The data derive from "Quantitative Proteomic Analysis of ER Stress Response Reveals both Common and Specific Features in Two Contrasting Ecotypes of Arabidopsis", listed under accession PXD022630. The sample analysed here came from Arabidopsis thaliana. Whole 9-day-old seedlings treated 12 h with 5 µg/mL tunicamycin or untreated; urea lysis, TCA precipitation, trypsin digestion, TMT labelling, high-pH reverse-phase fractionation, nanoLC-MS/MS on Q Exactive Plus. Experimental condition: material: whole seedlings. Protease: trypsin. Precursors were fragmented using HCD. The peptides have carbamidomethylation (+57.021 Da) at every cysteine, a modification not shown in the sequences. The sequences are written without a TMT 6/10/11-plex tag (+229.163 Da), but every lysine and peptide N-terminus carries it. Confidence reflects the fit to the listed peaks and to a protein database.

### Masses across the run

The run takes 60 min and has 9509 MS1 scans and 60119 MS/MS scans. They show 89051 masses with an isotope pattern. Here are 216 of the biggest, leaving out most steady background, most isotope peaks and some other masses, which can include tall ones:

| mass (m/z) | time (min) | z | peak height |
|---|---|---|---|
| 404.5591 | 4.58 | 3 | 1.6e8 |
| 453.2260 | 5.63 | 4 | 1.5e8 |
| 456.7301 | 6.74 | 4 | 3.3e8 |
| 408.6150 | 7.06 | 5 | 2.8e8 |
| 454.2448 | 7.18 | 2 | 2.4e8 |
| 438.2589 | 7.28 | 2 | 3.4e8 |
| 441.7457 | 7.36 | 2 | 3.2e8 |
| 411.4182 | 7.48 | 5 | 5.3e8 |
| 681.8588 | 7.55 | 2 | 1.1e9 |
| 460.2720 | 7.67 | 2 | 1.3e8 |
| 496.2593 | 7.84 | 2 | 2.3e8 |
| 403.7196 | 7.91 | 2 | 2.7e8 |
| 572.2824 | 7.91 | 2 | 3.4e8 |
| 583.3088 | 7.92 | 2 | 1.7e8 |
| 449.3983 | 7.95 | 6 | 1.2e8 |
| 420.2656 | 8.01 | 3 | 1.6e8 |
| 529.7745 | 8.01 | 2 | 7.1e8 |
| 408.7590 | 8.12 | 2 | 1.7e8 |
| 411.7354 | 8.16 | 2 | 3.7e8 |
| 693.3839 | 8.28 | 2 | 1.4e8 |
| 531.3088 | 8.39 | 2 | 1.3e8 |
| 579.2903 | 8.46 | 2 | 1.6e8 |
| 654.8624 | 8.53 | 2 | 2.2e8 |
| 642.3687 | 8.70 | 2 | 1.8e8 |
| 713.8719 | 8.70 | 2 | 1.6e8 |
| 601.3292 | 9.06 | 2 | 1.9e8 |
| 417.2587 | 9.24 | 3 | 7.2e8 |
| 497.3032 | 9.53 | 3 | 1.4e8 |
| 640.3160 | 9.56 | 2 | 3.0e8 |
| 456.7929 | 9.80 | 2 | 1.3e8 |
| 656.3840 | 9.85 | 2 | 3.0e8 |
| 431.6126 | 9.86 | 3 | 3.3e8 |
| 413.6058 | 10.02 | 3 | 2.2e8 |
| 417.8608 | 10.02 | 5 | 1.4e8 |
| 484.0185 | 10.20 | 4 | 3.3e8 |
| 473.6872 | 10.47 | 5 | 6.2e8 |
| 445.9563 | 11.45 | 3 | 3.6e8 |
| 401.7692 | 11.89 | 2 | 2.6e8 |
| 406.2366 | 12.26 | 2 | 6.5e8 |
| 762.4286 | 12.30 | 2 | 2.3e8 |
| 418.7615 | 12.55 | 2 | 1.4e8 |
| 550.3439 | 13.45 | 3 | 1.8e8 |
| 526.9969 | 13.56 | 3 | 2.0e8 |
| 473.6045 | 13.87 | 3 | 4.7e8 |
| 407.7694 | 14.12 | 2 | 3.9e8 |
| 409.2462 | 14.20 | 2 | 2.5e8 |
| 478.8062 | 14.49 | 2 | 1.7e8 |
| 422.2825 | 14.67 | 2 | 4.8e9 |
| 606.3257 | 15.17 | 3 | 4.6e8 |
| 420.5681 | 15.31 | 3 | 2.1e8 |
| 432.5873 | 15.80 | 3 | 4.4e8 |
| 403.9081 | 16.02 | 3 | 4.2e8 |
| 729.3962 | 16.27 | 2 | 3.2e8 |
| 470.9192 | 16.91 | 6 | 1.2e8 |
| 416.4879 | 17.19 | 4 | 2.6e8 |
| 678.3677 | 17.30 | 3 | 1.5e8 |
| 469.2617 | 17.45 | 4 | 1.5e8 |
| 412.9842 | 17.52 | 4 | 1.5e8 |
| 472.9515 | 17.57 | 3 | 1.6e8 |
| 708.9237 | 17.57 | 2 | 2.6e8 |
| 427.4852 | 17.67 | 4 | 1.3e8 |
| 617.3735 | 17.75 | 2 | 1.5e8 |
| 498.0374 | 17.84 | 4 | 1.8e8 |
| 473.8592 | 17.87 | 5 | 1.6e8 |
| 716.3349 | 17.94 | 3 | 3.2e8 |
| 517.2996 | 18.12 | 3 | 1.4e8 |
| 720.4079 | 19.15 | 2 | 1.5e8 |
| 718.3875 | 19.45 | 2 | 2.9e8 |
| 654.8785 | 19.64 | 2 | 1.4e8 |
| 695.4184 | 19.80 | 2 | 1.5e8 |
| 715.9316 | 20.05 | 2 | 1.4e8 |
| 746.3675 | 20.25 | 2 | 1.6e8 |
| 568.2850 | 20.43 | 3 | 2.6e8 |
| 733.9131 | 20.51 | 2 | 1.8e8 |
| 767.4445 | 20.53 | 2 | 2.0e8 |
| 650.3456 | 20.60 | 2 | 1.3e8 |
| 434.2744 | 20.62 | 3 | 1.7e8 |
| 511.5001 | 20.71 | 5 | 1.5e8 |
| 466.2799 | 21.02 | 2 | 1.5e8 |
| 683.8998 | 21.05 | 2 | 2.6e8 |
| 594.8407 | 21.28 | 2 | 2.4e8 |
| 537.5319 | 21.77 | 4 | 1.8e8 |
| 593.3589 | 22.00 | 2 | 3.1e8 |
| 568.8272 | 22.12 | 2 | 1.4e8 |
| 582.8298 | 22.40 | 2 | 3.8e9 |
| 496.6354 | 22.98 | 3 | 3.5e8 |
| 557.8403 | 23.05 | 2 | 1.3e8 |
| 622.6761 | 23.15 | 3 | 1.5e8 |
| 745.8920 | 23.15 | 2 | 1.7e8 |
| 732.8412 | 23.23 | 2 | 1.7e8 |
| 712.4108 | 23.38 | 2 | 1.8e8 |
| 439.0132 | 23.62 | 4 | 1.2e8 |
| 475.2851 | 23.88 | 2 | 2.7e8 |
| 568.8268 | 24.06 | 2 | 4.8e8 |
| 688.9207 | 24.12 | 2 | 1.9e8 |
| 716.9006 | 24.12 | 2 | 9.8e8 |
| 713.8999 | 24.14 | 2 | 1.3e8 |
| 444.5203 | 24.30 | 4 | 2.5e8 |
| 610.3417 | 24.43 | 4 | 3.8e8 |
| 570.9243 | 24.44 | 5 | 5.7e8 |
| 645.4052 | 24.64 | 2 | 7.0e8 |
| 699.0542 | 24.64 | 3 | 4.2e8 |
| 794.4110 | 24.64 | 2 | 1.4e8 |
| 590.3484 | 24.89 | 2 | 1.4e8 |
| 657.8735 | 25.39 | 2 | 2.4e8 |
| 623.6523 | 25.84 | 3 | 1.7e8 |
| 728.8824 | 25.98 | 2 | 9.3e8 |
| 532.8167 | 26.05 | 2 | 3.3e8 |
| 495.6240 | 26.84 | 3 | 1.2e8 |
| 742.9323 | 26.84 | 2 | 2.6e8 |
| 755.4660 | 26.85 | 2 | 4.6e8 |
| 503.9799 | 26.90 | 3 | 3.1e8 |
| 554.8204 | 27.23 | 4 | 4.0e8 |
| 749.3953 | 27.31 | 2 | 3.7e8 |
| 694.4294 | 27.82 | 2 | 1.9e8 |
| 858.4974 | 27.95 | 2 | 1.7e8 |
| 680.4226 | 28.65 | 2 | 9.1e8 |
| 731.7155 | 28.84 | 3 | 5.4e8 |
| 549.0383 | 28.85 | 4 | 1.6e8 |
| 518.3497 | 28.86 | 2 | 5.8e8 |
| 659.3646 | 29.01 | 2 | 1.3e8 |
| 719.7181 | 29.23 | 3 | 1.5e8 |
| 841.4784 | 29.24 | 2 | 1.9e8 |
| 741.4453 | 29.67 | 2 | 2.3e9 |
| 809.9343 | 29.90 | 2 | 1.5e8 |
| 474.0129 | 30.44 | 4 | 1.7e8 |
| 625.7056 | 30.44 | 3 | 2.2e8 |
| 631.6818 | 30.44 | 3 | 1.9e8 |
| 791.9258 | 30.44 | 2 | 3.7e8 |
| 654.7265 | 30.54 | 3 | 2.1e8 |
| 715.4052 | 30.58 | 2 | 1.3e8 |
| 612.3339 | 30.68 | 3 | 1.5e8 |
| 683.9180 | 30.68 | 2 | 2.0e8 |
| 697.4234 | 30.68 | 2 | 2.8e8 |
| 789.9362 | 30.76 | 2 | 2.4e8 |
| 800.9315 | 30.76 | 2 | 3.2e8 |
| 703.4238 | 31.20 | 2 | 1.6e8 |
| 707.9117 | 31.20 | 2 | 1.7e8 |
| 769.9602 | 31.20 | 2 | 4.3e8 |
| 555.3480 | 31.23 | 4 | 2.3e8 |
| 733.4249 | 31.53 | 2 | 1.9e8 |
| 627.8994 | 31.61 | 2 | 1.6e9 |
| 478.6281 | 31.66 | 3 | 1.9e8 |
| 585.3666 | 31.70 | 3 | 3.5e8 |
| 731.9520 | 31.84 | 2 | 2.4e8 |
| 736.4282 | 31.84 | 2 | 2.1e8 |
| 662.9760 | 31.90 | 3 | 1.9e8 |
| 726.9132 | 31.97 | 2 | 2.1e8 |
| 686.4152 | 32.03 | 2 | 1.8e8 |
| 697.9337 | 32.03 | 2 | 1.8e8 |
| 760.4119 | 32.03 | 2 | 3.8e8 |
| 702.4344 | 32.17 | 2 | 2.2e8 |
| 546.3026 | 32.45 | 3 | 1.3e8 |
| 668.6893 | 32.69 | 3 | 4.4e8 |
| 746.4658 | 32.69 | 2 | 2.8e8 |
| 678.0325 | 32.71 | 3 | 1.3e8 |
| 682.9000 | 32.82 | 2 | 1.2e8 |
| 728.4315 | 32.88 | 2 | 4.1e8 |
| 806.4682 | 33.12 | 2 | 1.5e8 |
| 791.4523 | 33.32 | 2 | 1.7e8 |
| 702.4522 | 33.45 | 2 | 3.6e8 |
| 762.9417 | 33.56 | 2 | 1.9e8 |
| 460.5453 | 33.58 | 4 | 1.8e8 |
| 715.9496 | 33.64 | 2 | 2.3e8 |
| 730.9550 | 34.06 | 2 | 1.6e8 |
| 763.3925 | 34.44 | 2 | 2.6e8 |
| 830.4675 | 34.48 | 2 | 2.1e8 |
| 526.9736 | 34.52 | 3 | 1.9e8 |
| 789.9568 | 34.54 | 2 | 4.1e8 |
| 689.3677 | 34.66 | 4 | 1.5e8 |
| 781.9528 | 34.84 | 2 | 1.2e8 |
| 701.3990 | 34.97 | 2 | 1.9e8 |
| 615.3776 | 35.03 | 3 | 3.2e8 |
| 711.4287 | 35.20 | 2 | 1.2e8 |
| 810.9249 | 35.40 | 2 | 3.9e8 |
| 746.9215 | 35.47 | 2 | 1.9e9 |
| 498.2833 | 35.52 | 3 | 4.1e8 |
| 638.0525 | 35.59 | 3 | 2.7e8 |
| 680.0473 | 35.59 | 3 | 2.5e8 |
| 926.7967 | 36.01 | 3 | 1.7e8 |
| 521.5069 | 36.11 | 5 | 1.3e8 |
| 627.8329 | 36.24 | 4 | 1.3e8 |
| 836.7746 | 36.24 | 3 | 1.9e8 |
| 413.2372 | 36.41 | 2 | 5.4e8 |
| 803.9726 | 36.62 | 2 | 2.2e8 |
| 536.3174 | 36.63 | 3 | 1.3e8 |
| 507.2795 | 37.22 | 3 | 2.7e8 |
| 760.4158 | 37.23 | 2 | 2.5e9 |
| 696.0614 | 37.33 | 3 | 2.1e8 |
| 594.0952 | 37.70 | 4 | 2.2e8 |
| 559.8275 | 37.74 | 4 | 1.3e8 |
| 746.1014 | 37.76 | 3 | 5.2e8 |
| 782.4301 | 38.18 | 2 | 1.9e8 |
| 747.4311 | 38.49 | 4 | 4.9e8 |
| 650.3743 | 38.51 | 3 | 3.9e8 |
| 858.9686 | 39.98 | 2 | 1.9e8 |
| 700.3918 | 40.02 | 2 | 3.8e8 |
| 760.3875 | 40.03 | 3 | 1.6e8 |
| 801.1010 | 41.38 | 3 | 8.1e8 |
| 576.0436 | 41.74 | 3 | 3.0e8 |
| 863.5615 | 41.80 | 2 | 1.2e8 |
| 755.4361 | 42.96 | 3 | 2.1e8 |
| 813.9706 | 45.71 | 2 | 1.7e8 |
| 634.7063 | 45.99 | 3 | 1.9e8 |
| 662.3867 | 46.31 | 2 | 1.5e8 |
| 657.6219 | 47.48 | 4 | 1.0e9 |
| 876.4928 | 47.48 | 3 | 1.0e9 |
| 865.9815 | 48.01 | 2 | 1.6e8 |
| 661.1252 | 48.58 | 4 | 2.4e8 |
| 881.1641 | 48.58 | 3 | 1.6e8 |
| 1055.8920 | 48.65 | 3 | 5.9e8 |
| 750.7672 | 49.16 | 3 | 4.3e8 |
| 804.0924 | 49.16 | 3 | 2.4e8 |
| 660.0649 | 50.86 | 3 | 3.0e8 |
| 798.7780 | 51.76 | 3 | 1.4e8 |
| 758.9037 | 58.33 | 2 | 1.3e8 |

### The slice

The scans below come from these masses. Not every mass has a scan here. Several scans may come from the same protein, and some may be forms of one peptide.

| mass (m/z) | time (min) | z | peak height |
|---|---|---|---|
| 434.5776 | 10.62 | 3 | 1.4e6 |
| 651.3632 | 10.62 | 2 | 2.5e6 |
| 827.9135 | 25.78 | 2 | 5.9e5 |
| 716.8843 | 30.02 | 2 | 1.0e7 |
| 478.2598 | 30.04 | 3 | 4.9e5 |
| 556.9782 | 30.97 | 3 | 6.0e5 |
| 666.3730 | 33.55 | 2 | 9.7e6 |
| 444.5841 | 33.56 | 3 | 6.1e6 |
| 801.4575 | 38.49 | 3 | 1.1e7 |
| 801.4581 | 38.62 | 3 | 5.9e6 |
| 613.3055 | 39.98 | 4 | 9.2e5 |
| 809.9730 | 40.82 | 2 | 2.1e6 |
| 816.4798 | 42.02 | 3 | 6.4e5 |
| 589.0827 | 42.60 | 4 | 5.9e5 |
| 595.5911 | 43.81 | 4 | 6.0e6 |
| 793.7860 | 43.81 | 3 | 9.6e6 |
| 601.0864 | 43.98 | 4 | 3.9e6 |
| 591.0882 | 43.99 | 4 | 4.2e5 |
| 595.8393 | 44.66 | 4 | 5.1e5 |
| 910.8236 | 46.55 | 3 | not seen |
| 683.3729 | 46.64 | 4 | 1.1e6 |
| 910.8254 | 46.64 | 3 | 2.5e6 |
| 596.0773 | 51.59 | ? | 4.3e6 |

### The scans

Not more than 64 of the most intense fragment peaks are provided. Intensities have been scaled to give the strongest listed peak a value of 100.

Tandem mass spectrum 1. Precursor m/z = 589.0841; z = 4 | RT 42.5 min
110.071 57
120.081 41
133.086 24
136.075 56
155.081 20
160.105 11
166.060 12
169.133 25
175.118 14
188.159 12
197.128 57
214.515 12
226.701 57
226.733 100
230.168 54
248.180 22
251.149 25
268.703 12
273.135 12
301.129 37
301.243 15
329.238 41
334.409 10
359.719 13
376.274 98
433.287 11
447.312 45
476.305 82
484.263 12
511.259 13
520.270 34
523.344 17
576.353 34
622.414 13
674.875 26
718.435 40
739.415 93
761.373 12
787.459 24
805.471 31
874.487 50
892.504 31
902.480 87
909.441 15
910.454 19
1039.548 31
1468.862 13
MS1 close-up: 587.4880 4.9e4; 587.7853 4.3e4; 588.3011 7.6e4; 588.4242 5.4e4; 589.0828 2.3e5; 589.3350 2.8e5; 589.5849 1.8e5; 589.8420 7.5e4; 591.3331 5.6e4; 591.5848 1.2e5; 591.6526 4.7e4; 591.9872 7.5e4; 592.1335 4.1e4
ID: VFLESSLPVIHYYEAK - 99%
Marked peaks: {"110.07": "Imm-H", "120.08": "Imm-F", "136.08": "Imm-Y", "169.13": "internal PV-CO", "197.13": "internal PV", "230.17": "whole tag", "251.15": "internal IH", "273.14": "internal HY-CO", "301.13": "internal HY", "301.24": "a1+", "329.24": "b1+", "376.27": "y1+", "447.31": "y2+", "476.31": "b2+", "511.26": "y6-H2O++", "520.27": "y6++", "576.35": "y3+", "674.88": "y9++", "718.44": "b4+", "739.42": "y4+", "787.46": "b5-H2O+", "805.47": "b5+", "874.49": "b6-H2O+", "892.50": "b6+", "902.48": "y5+", "1039.55": "y6+"}

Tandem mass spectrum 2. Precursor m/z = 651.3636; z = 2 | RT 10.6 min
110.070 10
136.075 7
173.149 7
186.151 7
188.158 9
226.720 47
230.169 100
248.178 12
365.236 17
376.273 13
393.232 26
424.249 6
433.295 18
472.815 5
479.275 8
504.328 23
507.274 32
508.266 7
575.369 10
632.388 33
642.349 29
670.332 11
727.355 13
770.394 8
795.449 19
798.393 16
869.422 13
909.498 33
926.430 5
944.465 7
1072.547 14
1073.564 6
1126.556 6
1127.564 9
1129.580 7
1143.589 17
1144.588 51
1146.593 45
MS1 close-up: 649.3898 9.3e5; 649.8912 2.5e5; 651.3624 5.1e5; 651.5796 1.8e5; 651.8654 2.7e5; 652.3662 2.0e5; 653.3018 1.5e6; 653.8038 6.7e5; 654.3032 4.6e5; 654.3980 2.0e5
ID: YNYGAAGK - 99%
Marked peaks: {"136.08": "Imm-Y", "230.17": "whole tag", "365.24": "a1+", "376.27": "y1+", "393.23": "b1+", "433.30": "y2+", "479.28": "a2+", "504.33": "y3+", "507.27": "b2+", "575.37": "y4+", "632.39": "y5+", "642.35": "precursor-H2O++", "670.33": "b3+", "727.36": "b4+", "770.39": "a5+", "795.45": "y6+", "798.39": "b5+", "869.42": "b6+", "909.50": "y7+"}

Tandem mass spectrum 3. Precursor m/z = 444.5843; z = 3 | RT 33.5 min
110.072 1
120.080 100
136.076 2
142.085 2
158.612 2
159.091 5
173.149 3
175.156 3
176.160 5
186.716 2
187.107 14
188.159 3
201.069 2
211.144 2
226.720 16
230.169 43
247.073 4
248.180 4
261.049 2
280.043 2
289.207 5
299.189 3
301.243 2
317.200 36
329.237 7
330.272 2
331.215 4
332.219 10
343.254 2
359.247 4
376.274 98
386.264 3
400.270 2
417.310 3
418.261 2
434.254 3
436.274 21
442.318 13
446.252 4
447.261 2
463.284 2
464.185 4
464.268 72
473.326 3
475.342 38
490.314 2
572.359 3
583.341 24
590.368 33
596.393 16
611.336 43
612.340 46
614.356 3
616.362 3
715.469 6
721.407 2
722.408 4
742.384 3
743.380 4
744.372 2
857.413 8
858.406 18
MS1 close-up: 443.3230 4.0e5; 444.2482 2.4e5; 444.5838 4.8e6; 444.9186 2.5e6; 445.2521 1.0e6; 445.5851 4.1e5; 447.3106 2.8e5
ID: SFFMDVK - 99%
Marked peaks: {"120.08": "Imm-F", "230.17": "whole tag", "247.07": "internal MD", "289.21": "a1+", "317.20": "b1+", "359.25": "y1-NH3+", "376.27": "y1+", "436.27": "a2+", "464.27": "b2+", "475.34": "y2+", "572.36": "y3-H2O+", "583.34": "a3+", "590.37": "y3+", "611.34": "b3+", "721.41": "y4+"}

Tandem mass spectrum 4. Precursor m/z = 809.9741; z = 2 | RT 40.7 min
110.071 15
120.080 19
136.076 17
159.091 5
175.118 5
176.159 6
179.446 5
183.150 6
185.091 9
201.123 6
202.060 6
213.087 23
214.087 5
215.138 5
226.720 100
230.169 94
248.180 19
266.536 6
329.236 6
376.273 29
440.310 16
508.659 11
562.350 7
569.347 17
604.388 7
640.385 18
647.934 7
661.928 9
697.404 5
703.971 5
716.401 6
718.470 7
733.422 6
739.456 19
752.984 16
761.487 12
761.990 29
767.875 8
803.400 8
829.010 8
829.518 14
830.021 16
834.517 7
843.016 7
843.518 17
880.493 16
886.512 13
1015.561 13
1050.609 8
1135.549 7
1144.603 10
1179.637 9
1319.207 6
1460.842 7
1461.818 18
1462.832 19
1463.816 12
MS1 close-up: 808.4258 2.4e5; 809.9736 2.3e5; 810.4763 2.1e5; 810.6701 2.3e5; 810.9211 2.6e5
ID: PIEAVFEEVK - 99%
Marked peaks: {"120.08": "Imm-F", "230.17": "whole tag", "376.27": "y1+", "440.31": "b2+", "569.35": "b3+", "604.39": "y3+", "640.39": "b4+", "716.40": "y4-NH3+", "733.42": "y4+", "739.46": "b5+", "880.49": "y5+", "886.51": "b6+", "1015.56": "b7+", "1050.61": "y7+", "1144.60": "b8+", "1179.64": "y8+"}

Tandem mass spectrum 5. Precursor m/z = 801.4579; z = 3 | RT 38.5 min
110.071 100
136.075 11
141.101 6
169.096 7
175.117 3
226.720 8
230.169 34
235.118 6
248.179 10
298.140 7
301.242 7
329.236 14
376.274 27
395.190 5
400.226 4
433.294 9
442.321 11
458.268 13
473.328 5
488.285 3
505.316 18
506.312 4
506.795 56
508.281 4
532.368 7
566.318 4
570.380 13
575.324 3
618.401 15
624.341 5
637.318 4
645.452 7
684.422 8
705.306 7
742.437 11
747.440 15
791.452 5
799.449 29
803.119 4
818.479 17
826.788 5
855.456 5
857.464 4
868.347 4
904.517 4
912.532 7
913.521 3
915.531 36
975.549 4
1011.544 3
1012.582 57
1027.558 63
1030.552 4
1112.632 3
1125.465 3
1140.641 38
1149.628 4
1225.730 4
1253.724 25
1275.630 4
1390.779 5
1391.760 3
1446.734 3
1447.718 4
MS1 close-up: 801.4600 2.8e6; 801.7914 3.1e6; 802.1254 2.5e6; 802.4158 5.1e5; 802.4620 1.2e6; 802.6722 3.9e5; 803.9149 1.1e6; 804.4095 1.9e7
ID: VLQNDIDLLHPPAELEK - 99%
Marked peaks: {"110.07": "Imm-H", "141.10": "internal PA-CO", "169.10": "internal PA", "230.17": "whole tag", "235.12": "internal HP", "298.14": "internal PAE", "301.24": "a1+", "329.24": "b1+", "376.27": "y1+", "395.19": "internal PPAE", "442.32": "b2+", "458.27": "y6++", "488.29": "y2-NH3+", "505.32": "y2+", "506.31": "y2+ isotope", "506.80": "y7++", "508.28": "internal PPAEL", "566.32": "y8-H2O++", "570.38": "b3+", "575.32": "y8++", "618.40": "y3+", "637.32": "internal PPAELE", "684.42": "b4+", "747.44": "y4+", "799.45": "b5+", "818.48": "y5+", "912.53": "b6+", "913.52": "b6+ isotope", "915.53": "y6+", "1012.58": "y7+", "1027.56": "b7+", "1112.63": "a8+", "1140.64": "b8+", "1225.73": "a9+", "1253.72": "b9+", "1390.78": "b10+", "1391.76": "b10+ isotope"}

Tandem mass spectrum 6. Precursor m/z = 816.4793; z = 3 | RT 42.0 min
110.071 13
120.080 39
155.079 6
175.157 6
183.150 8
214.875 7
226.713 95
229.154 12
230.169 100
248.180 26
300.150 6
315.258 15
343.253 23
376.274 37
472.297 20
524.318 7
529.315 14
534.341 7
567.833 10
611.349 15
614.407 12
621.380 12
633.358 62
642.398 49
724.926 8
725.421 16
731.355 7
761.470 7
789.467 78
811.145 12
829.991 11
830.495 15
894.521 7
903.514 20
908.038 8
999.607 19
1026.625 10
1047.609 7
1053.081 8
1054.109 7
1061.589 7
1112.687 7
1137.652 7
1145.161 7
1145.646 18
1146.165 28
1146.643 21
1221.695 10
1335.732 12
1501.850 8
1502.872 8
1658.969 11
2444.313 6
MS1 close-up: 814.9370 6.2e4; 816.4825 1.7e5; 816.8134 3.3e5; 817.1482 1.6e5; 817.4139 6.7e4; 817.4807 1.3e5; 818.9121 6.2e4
ID: IEGLFPILNSSGKPCK - 99%
Marked peaks: {"120.08": "Imm-F", "230.17": "whole tag", "300.15": "internal EGL", "315.26": "a1+", "343.25": "b1+", "376.27": "y1+", "472.30": "b2+", "524.32": "y5++", "529.32": "b3+", "567.83": "y6++", "611.35": "y7++", "614.41": "a4+", "633.36": "y3+", "642.40": "b4+", "724.93": "y9++", "761.47": "a5+", "789.47": "b5+", "829.99": "y11++", "830.50": "y11++ isotope", "894.52": "y12-H2O++", "903.51": "y12++", "908.04": "b13++", "999.61": "b7+", "1047.61": "y5+", "1053.08": "y15++", "1112.69": "b8+", "1221.70": "y7+", "1335.73": "y8+", "1658.97": "y11+"}

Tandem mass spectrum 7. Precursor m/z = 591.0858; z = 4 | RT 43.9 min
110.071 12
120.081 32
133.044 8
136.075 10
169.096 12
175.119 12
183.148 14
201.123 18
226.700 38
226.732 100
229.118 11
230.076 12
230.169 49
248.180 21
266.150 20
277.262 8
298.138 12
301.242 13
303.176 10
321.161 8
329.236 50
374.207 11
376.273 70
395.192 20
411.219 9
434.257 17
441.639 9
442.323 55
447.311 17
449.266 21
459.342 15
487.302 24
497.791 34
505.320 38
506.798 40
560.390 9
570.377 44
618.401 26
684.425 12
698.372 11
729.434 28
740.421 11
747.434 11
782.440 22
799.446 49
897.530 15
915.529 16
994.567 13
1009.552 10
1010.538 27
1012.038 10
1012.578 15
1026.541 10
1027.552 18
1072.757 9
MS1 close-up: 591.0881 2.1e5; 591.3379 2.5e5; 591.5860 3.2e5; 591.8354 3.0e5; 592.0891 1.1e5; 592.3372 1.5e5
ID: no confident match

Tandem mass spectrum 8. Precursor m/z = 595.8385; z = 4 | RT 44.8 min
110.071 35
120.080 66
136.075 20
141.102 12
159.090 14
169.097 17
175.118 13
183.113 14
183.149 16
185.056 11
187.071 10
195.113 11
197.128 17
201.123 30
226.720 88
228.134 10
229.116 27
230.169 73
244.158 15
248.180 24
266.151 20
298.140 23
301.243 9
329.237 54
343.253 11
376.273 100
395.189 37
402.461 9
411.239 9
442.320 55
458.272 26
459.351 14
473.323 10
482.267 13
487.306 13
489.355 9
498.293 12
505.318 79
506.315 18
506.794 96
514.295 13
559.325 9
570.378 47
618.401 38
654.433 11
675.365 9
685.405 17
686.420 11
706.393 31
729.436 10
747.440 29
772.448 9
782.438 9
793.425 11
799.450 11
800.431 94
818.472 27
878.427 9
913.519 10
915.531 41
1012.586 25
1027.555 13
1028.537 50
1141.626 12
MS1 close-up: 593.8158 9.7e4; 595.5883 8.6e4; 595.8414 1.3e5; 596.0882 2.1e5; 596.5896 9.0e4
ID: VLQN[+0.9840]DIDLLNPPAELEK - 98%
Marked peaks: {"141.10": "internal PA-CO", "169.10": "internal PA", "195.11": "internal PP", "201.12": "internal DI-CO", "228.13": "internal LN", "229.12": "internal DI", "230.17": "whole tag", "244.16": "y2-H2O++", "266.15": "internal PPA", "298.14": "internal PAE", "301.24": "a1+", "329.24": "b1+", "376.27": "y1+", "395.19": "internal PPAE", "442.32": "b2+", "458.27": "y6++", "487.31": "y2-H2O+", "505.32": "y2+", "506.32": "y2+ isotope", "506.79": "y7++", "570.38": "b3+", "618.40": "y3+", "685.41": "b4+", "686.42": "b4+ isotope", "729.44": "y4-H2O+", "747.44": "y4+", "772.45": "a5+", "800.43": "b5+", "818.47": "y5+", "913.52": "b6+", "915.53": "y6+", "1012.59": "y7+", "1028.54": "b7+", "1141.63": "b8+"}

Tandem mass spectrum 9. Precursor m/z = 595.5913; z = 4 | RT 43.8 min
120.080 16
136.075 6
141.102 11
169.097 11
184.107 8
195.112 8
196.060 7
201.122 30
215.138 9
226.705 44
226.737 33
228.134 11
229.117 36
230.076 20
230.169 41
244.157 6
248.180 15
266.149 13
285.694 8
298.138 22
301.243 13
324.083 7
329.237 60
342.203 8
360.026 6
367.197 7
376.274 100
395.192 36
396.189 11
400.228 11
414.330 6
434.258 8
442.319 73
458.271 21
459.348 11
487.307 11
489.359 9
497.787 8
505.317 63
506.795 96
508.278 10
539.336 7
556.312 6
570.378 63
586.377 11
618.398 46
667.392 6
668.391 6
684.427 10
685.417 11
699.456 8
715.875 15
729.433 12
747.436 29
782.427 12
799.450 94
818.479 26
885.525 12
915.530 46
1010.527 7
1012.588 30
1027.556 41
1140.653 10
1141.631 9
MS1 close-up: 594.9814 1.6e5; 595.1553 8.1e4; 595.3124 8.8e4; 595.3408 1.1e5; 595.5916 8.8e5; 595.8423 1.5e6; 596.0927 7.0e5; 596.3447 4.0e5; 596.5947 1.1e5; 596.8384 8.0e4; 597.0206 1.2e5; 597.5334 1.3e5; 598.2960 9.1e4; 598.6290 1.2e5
Relative to scan 8, the neutral mass is about 0.99 Da lighter. Shared peaks include that scan's y2+, y3+, y4+, y5+, y6+, y6++, y7+ and y7++. Shifted by that mass: scan 8's b4+ to 684.43, b5+ to 799.45, b7+ to 1027.56, b8+ to 1140.65.
ID: VLQNDIDLLNPPAELEK - 99%
Marked peaks: {"141.10": "internal PA-CO", "169.10": "internal PA", "195.11": "internal PP", "201.12": "internal DI-CO", "228.13": "internal LN", "229.12": "internal DI", "230.08": "internal ND", "230.17": "whole tag", "244.16": "y2-H2O++", "266.15": "internal PPA", "298.14": "internal PAE", "301.24": "a1+", "329.24": "b1+", "342.20": "internal IDL", "376.27": "y1+", "395.19": "internal PPAE", "396.19": "internal PPAE isotope", "414.33": "a2+", "442.32": "b2+", "458.27": "y6++", "487.31": "y2-H2O+", "497.79": "y7-H2O++", "505.32": "y2+", "506.80": "y7++", "508.28": "internal PPAEL", "570.38": "b3+", "618.40": "y3+", "667.39": "b4-NH3+", "668.39": "y10-NH3++", "684.43": "b4+", "729.43": "y4-H2O+", "747.44": "y4+", "782.43": "b5-NH3+", "799.45": "b5+", "818.48": "y5+", "915.53": "y6+", "1010.53": "b7-NH3+", "1012.59": "y7+", "1027.56": "b7+", "1140.65": "b8+"}

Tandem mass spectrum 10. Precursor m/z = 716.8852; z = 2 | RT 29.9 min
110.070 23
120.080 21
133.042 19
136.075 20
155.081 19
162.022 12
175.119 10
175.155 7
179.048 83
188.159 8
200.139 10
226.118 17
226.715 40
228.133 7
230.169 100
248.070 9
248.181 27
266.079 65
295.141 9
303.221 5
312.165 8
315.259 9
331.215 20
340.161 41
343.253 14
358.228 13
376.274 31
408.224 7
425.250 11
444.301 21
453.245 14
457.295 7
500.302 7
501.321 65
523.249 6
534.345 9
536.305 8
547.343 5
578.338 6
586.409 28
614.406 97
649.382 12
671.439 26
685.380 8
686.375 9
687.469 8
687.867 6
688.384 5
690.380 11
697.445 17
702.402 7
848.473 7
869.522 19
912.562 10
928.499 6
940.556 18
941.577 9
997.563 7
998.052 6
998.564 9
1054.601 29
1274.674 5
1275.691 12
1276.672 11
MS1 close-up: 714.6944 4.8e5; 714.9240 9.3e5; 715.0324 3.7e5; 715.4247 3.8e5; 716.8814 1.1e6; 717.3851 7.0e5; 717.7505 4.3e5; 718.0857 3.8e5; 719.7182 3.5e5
ID: TLGITPGANLSC - 99%
Marked peaks: {"133.04": "Imm-C(cam)", "179.05": "y1+", "226.12": "internal PGA", "230.17": "whole tag", "248.07": "y2-H2O+", "266.08": "y2+", "303.22": "a1+", "331.22": "b1+", "340.16": "internal PGAN", "444.30": "b2+", "453.25": "internal PGANL", "501.32": "b3+", "586.41": "a4+", "614.41": "b4+", "697.45": "b5-H2O+", "869.52": "b7+", "912.56": "a8+", "940.56": "b8+", "1054.60": "b9+"}

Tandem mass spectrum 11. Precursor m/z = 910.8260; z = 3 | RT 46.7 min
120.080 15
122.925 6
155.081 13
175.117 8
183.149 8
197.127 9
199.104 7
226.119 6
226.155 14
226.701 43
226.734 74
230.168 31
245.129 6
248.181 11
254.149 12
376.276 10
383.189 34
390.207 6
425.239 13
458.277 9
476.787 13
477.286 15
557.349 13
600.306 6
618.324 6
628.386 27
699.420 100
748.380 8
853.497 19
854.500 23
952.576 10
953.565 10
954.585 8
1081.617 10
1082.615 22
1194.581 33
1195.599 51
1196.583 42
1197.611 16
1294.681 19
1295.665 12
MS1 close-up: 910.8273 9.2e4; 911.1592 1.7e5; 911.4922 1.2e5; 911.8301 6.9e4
ID: EVVAAPGVELGSVVPFTTMQGAVSR - 90%
Marked peaks: {"120.08": "Imm-F", "175.12": "y1+", "226.12": "internal APG", "230.17": "whole tag", "245.13": "y2-NH3+", "254.15": "internal PGV", "383.19": "internal PGVE", "458.28": "b2+", "557.35": "b3+", "600.31": "y6-NH3+", "628.39": "b4+", "699.42": "b5+", "748.38": "y7+", "853.50": "b7+", "952.58": "b8+", "953.57": "b8+ isotope", "1081.62": "b9+", "1194.58": "y11+"}

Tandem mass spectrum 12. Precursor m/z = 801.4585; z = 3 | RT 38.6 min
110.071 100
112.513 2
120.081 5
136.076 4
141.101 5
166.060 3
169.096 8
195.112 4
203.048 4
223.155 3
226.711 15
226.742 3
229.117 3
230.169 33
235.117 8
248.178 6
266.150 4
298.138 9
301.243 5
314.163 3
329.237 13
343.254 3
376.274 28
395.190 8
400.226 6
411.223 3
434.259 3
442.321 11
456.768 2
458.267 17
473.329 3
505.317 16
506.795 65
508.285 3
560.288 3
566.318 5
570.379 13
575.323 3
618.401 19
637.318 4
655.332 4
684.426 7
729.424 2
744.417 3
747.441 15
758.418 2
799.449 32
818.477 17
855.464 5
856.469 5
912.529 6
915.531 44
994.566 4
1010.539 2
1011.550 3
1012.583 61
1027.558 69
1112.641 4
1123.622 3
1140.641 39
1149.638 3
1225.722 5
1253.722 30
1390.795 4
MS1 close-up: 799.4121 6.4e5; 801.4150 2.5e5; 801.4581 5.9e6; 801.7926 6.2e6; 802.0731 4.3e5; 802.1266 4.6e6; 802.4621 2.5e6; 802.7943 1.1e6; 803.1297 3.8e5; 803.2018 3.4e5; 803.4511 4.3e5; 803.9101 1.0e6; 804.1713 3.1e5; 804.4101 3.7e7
The same precursor as scan 5 and at about the same time. Recurring here: that scan's y3+, y4+, y5+, y6+, y6++, y7+, y7++ and y8++.
ID: VLQNDIDLLHPPAELEK - 99%
Marked peaks: {"110.07": "Imm-H", "141.10": "internal PA-CO", "169.10": "internal PA", "195.11": "internal PP", "229.12": "internal DI", "230.17": "whole tag", "235.12": "internal HP", "266.15": "internal PPA", "298.14": "internal PAE", "301.24": "a1+", "329.24": "b1+", "376.27": "y1+", "395.19": "internal PPAE", "411.22": "internal PAEL", "442.32": "b2+", "458.27": "y6++", "505.32": "y2+", "506.80": "y7++", "566.32": "y8-H2O++", "570.38": "b3+", "575.32": "y8++", "618.40": "y3+", "637.32": "internal PPAELE", "684.43": "b4+", "729.42": "y4-H2O+", "744.42": "b11++", "747.44": "y4+", "799.45": "b5+", "818.48": "y5+", "912.53": "b6+", "915.53": "y6+", "994.57": "y7-H2O+", "1010.54": "b7-NH3+", "1012.58": "y7+", "1027.56": "b7+", "1112.64": "a8+", "1123.62": "b8-NH3+", "1140.64": "b8+", "1149.64": "y8+", "1225.72": "a9+", "1253.72": "b9+", "1390.80": "b10+"}

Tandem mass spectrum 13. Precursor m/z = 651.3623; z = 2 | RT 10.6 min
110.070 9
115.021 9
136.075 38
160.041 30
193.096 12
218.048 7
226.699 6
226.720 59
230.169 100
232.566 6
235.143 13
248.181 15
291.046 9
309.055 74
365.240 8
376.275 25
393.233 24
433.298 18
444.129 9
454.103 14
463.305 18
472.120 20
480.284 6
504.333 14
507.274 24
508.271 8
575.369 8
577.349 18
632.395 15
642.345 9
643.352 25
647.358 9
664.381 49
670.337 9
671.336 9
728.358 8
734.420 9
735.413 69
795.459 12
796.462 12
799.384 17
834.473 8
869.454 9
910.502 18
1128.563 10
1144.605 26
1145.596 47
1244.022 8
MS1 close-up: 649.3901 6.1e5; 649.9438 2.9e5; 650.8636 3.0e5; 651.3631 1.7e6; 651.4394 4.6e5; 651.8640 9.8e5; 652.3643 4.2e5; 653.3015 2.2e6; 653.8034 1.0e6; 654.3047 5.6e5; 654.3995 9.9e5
The same precursor as scan 2 and at about the same time. The peaks in common include scan 2's b2+, b3+, y1+, y2+, y3+, y4+, y5+ and y6+.
ID: YNYGAAGK - 99%
Marked peaks: {"136.08": "Imm-Y", "230.17": "whole tag", "365.24": "a1+", "376.28": "y1+", "393.23": "b1+", "433.30": "y2+", "504.33": "y3+", "507.27": "b2+", "508.27": "b2+ isotope", "575.37": "y4+", "632.40": "y5+", "670.34": "b3+", "795.46": "y6+"}

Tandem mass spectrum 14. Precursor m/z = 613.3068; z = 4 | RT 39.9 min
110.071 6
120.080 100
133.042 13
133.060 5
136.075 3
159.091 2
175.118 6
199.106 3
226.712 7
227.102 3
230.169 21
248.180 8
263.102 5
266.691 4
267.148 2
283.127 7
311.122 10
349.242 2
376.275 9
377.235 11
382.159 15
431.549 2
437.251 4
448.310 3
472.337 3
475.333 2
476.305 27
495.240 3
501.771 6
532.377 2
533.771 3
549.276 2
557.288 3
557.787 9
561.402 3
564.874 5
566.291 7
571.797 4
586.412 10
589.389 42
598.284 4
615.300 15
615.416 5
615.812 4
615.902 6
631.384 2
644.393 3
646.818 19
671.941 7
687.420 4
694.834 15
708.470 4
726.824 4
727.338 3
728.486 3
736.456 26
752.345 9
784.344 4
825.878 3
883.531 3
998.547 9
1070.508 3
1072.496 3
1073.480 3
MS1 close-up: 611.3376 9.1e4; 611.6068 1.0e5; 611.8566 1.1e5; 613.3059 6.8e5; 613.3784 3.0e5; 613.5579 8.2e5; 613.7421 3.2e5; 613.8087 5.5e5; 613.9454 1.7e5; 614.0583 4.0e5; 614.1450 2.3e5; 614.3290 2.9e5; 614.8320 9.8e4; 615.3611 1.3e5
ID: FVLFFDCPEEEM[+15.9949]EKR - 99%
Marked peaks: {"120.08": "Imm-F", "133.04": "Imm-C(cam)", "175.12": "y1+", "199.11": "internal PE-CO", "227.10": "internal PE", "230.17": "whole tag", "263.10": "internal FD", "266.69": "y2++", "349.24": "a1+", "377.24": "b1+", "431.55": "y8+++", "448.31": "a2+", "476.31": "b2+", "501.77": "y6-CH4SO++", "532.38": "y2+", "533.77": "y6++", "566.29": "y7-CH4SO++", "589.39": "b3+", "598.28": "y7++", "644.39": "y3-NH3+", "646.82": "y8++", "694.83": "y9-CH4SO++", "708.47": "a4+", "726.82": "y9++", "727.34": "y9++ isotope", "736.46": "b4+", "752.35": "y10-CH4SO++", "784.34": "y10++", "883.53": "b5+", "998.55": "b6+"}

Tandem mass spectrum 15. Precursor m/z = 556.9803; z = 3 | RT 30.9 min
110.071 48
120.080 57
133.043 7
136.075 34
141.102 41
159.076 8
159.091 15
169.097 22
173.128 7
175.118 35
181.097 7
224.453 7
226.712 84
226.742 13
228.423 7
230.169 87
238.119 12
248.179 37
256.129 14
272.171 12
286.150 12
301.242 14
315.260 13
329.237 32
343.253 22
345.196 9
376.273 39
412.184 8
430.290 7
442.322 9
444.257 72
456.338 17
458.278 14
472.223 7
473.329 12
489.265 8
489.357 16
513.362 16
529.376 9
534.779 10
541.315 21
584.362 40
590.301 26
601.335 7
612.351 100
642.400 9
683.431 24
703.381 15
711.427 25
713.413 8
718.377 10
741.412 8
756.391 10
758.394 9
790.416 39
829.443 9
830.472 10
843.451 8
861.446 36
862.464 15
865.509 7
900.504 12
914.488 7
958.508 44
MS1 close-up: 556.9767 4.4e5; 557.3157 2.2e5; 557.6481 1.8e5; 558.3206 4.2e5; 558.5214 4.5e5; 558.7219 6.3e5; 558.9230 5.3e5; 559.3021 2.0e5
ID: VDPAVPASLTWQR - 99%
Marked peaks: {"159.09": "Imm-W", "175.12": "y1+", "230.17": "whole tag", "238.12": "internal PAS-H2O", "256.13": "internal PAS", "286.15": "y2-NH3+", "301.24": "a1+", "329.24": "b1+", "444.26": "b2+", "472.22": "y3-NH3+", "541.32": "b3+", "584.36": "a4+", "590.30": "y4+", "612.35": "b4+", "683.43": "a5+", "703.38": "y5+", "711.43": "b5+", "790.42": "y6+", "843.45": "y7-H2O+", "861.45": "y7+", "862.46": "y7+ isotope", "958.51": "y8+"}

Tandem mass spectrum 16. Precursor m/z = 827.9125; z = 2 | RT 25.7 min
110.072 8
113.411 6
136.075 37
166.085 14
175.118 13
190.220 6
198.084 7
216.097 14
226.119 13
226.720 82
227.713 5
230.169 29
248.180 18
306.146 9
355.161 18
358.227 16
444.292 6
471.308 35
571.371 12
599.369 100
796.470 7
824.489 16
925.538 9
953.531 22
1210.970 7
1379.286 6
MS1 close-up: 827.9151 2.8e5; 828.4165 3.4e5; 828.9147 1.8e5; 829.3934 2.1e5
ID: QLQPQEYNTGTF - 99%
Marked peaks: {"136.08": "Imm-Y", "166.09": "y1+", "198.08": "internal NT-H2O", "216.10": "internal NT", "226.12": "internal QP", "230.17": "whole tag", "306.15": "y3-H2O+", "355.16": "internal PQE", "358.23": "b1+", "471.31": "b2+", "571.37": "a3+", "599.37": "b3+", "824.49": "b5+", "925.54": "a6+", "953.53": "b6+"}

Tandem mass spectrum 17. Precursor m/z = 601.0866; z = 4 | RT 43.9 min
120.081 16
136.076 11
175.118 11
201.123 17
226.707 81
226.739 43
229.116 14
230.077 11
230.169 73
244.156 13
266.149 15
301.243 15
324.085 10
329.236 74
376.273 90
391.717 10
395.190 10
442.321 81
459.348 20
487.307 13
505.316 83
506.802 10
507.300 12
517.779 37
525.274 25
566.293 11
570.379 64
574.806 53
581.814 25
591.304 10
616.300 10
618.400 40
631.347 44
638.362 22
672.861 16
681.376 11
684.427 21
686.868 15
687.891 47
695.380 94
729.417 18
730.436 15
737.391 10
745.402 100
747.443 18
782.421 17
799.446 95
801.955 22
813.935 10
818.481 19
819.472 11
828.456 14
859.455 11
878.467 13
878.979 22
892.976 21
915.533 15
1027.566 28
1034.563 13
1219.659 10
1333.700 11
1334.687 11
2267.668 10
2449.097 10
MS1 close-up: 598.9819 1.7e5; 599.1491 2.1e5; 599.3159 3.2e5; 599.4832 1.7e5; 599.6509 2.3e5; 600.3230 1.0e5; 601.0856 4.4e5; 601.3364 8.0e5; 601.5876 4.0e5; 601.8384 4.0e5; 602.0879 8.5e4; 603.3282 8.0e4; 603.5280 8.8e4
ID: no peptide assigned

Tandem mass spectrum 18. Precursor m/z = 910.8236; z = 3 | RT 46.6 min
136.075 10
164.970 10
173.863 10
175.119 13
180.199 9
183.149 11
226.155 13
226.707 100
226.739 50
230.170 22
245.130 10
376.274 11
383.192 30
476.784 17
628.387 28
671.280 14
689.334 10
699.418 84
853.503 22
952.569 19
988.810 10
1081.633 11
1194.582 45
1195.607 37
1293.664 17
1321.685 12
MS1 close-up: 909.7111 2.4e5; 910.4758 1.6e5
The same precursor as scan 11 and at about the same time. Shared peaks include that scan's b4+, b5+, b7+, b8+, y1+ and y11+.
ID: EVVAAPGVELGSVVPFTTMQGAVSR - 90%
Marked peaks: {"175.12": "y1+", "230.17": "whole tag", "245.13": "y2-NH3+", "383.19": "internal PGVE", "628.39": "b4+", "699.42": "b5+", "853.50": "b7+", "952.57": "b8+", "1194.58": "y11+", "1293.66": "y12+"}

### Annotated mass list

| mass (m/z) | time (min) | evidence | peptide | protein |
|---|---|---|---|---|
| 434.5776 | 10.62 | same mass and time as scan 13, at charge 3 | YNYGAAGK | At2g43620 (or a close relative) |
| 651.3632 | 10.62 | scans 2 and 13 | YNYGAAGK | At2g43620 (or a close relative) |
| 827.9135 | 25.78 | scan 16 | QLQPQEYNTGTF | EMB3003 |
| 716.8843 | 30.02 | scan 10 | TLGITPGANLSC | At2g43620 |
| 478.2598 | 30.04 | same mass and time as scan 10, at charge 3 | TLGITPGANLSC | At2g43620 |
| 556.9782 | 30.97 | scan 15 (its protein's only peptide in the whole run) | VDPAVPASLTWQR | Non-lysosomal glucosylceramidase (A0A5S9YEW5) (rests on one peptide) |
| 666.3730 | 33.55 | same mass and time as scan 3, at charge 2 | SFFMDVK | RPS27A (or a close relative) |
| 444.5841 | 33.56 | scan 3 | SFFMDVK | RPS27A (or a close relative) |
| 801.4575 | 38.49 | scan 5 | VLQNDIDLLHPPAELEK | a variant or close relative of RPS27A |
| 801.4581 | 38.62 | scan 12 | VLQNDIDLLHPPAELEK | a variant or close relative of RPS27A |
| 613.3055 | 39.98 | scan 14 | FVLFFDCPEEEM[+15.9949]EKR | UMK3 |
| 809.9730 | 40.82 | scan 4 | PIEAVFEEVK | UMK3 |
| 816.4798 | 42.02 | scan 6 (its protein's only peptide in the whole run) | IEGLFPILNSSGKPCK | PLDGAMMA1 (rests on one peptide) |
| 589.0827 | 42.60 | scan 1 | VFLESSLPVIHYYEAK | UMK3 |
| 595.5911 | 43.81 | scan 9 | VLQNDIDLLNPPAELEK | RPS27A (or a close relative) |
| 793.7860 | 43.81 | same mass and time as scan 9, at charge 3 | VLQNDIDLLNPPAELEK | RPS27A (or a close relative) |
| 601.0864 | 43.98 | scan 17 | no label | - |
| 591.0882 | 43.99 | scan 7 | no label | - |
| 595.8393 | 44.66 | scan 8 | VLQN[+0.9840]DIDLLNPPAELEK | RPS27A (or a close relative) |
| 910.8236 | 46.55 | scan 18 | EVVAAPGVELGSVVPFTTMQGAVSR | EMB3003 |
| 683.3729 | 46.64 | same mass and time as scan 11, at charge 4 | EVVAAPGVELGSVVPFTTMQGAVSR | EMB3003 |
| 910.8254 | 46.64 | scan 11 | EVVAAPGVELGSVVPFTTMQGAVSR | EMB3003 |
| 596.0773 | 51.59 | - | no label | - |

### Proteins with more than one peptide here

- Scans 1, 4 and 14: 3 peptides of UMP-CMP kinase 3 (UMK3, O04905). These scans cover residues 119-133, 155-170 and 181-190 of its 202 residues.
- Scans 2, 10 and 13: 2 peptides of Endochitinase At2g43620 (At2g43620, O22841). These scans cover residues 192-199 and 272-283 of its 283 residues. 1 of the peptides could also come from a close relative.
- Scans 3, 5, 8, 9 and 12: 3 peptides of Small ribosomal subunit protein eS27z (RPS27A, O64650) or of its close relatives.
- Scans 11, 16 and 18: 2 peptides of Dihydrolipoyllysine-residue acetyltransferase component 5 of pyruvate dehydrogenase complex, chloroplastic (EMB3003, Q9C8P0). These scans cover residues 234-258 and 371-382 of its 465 residues.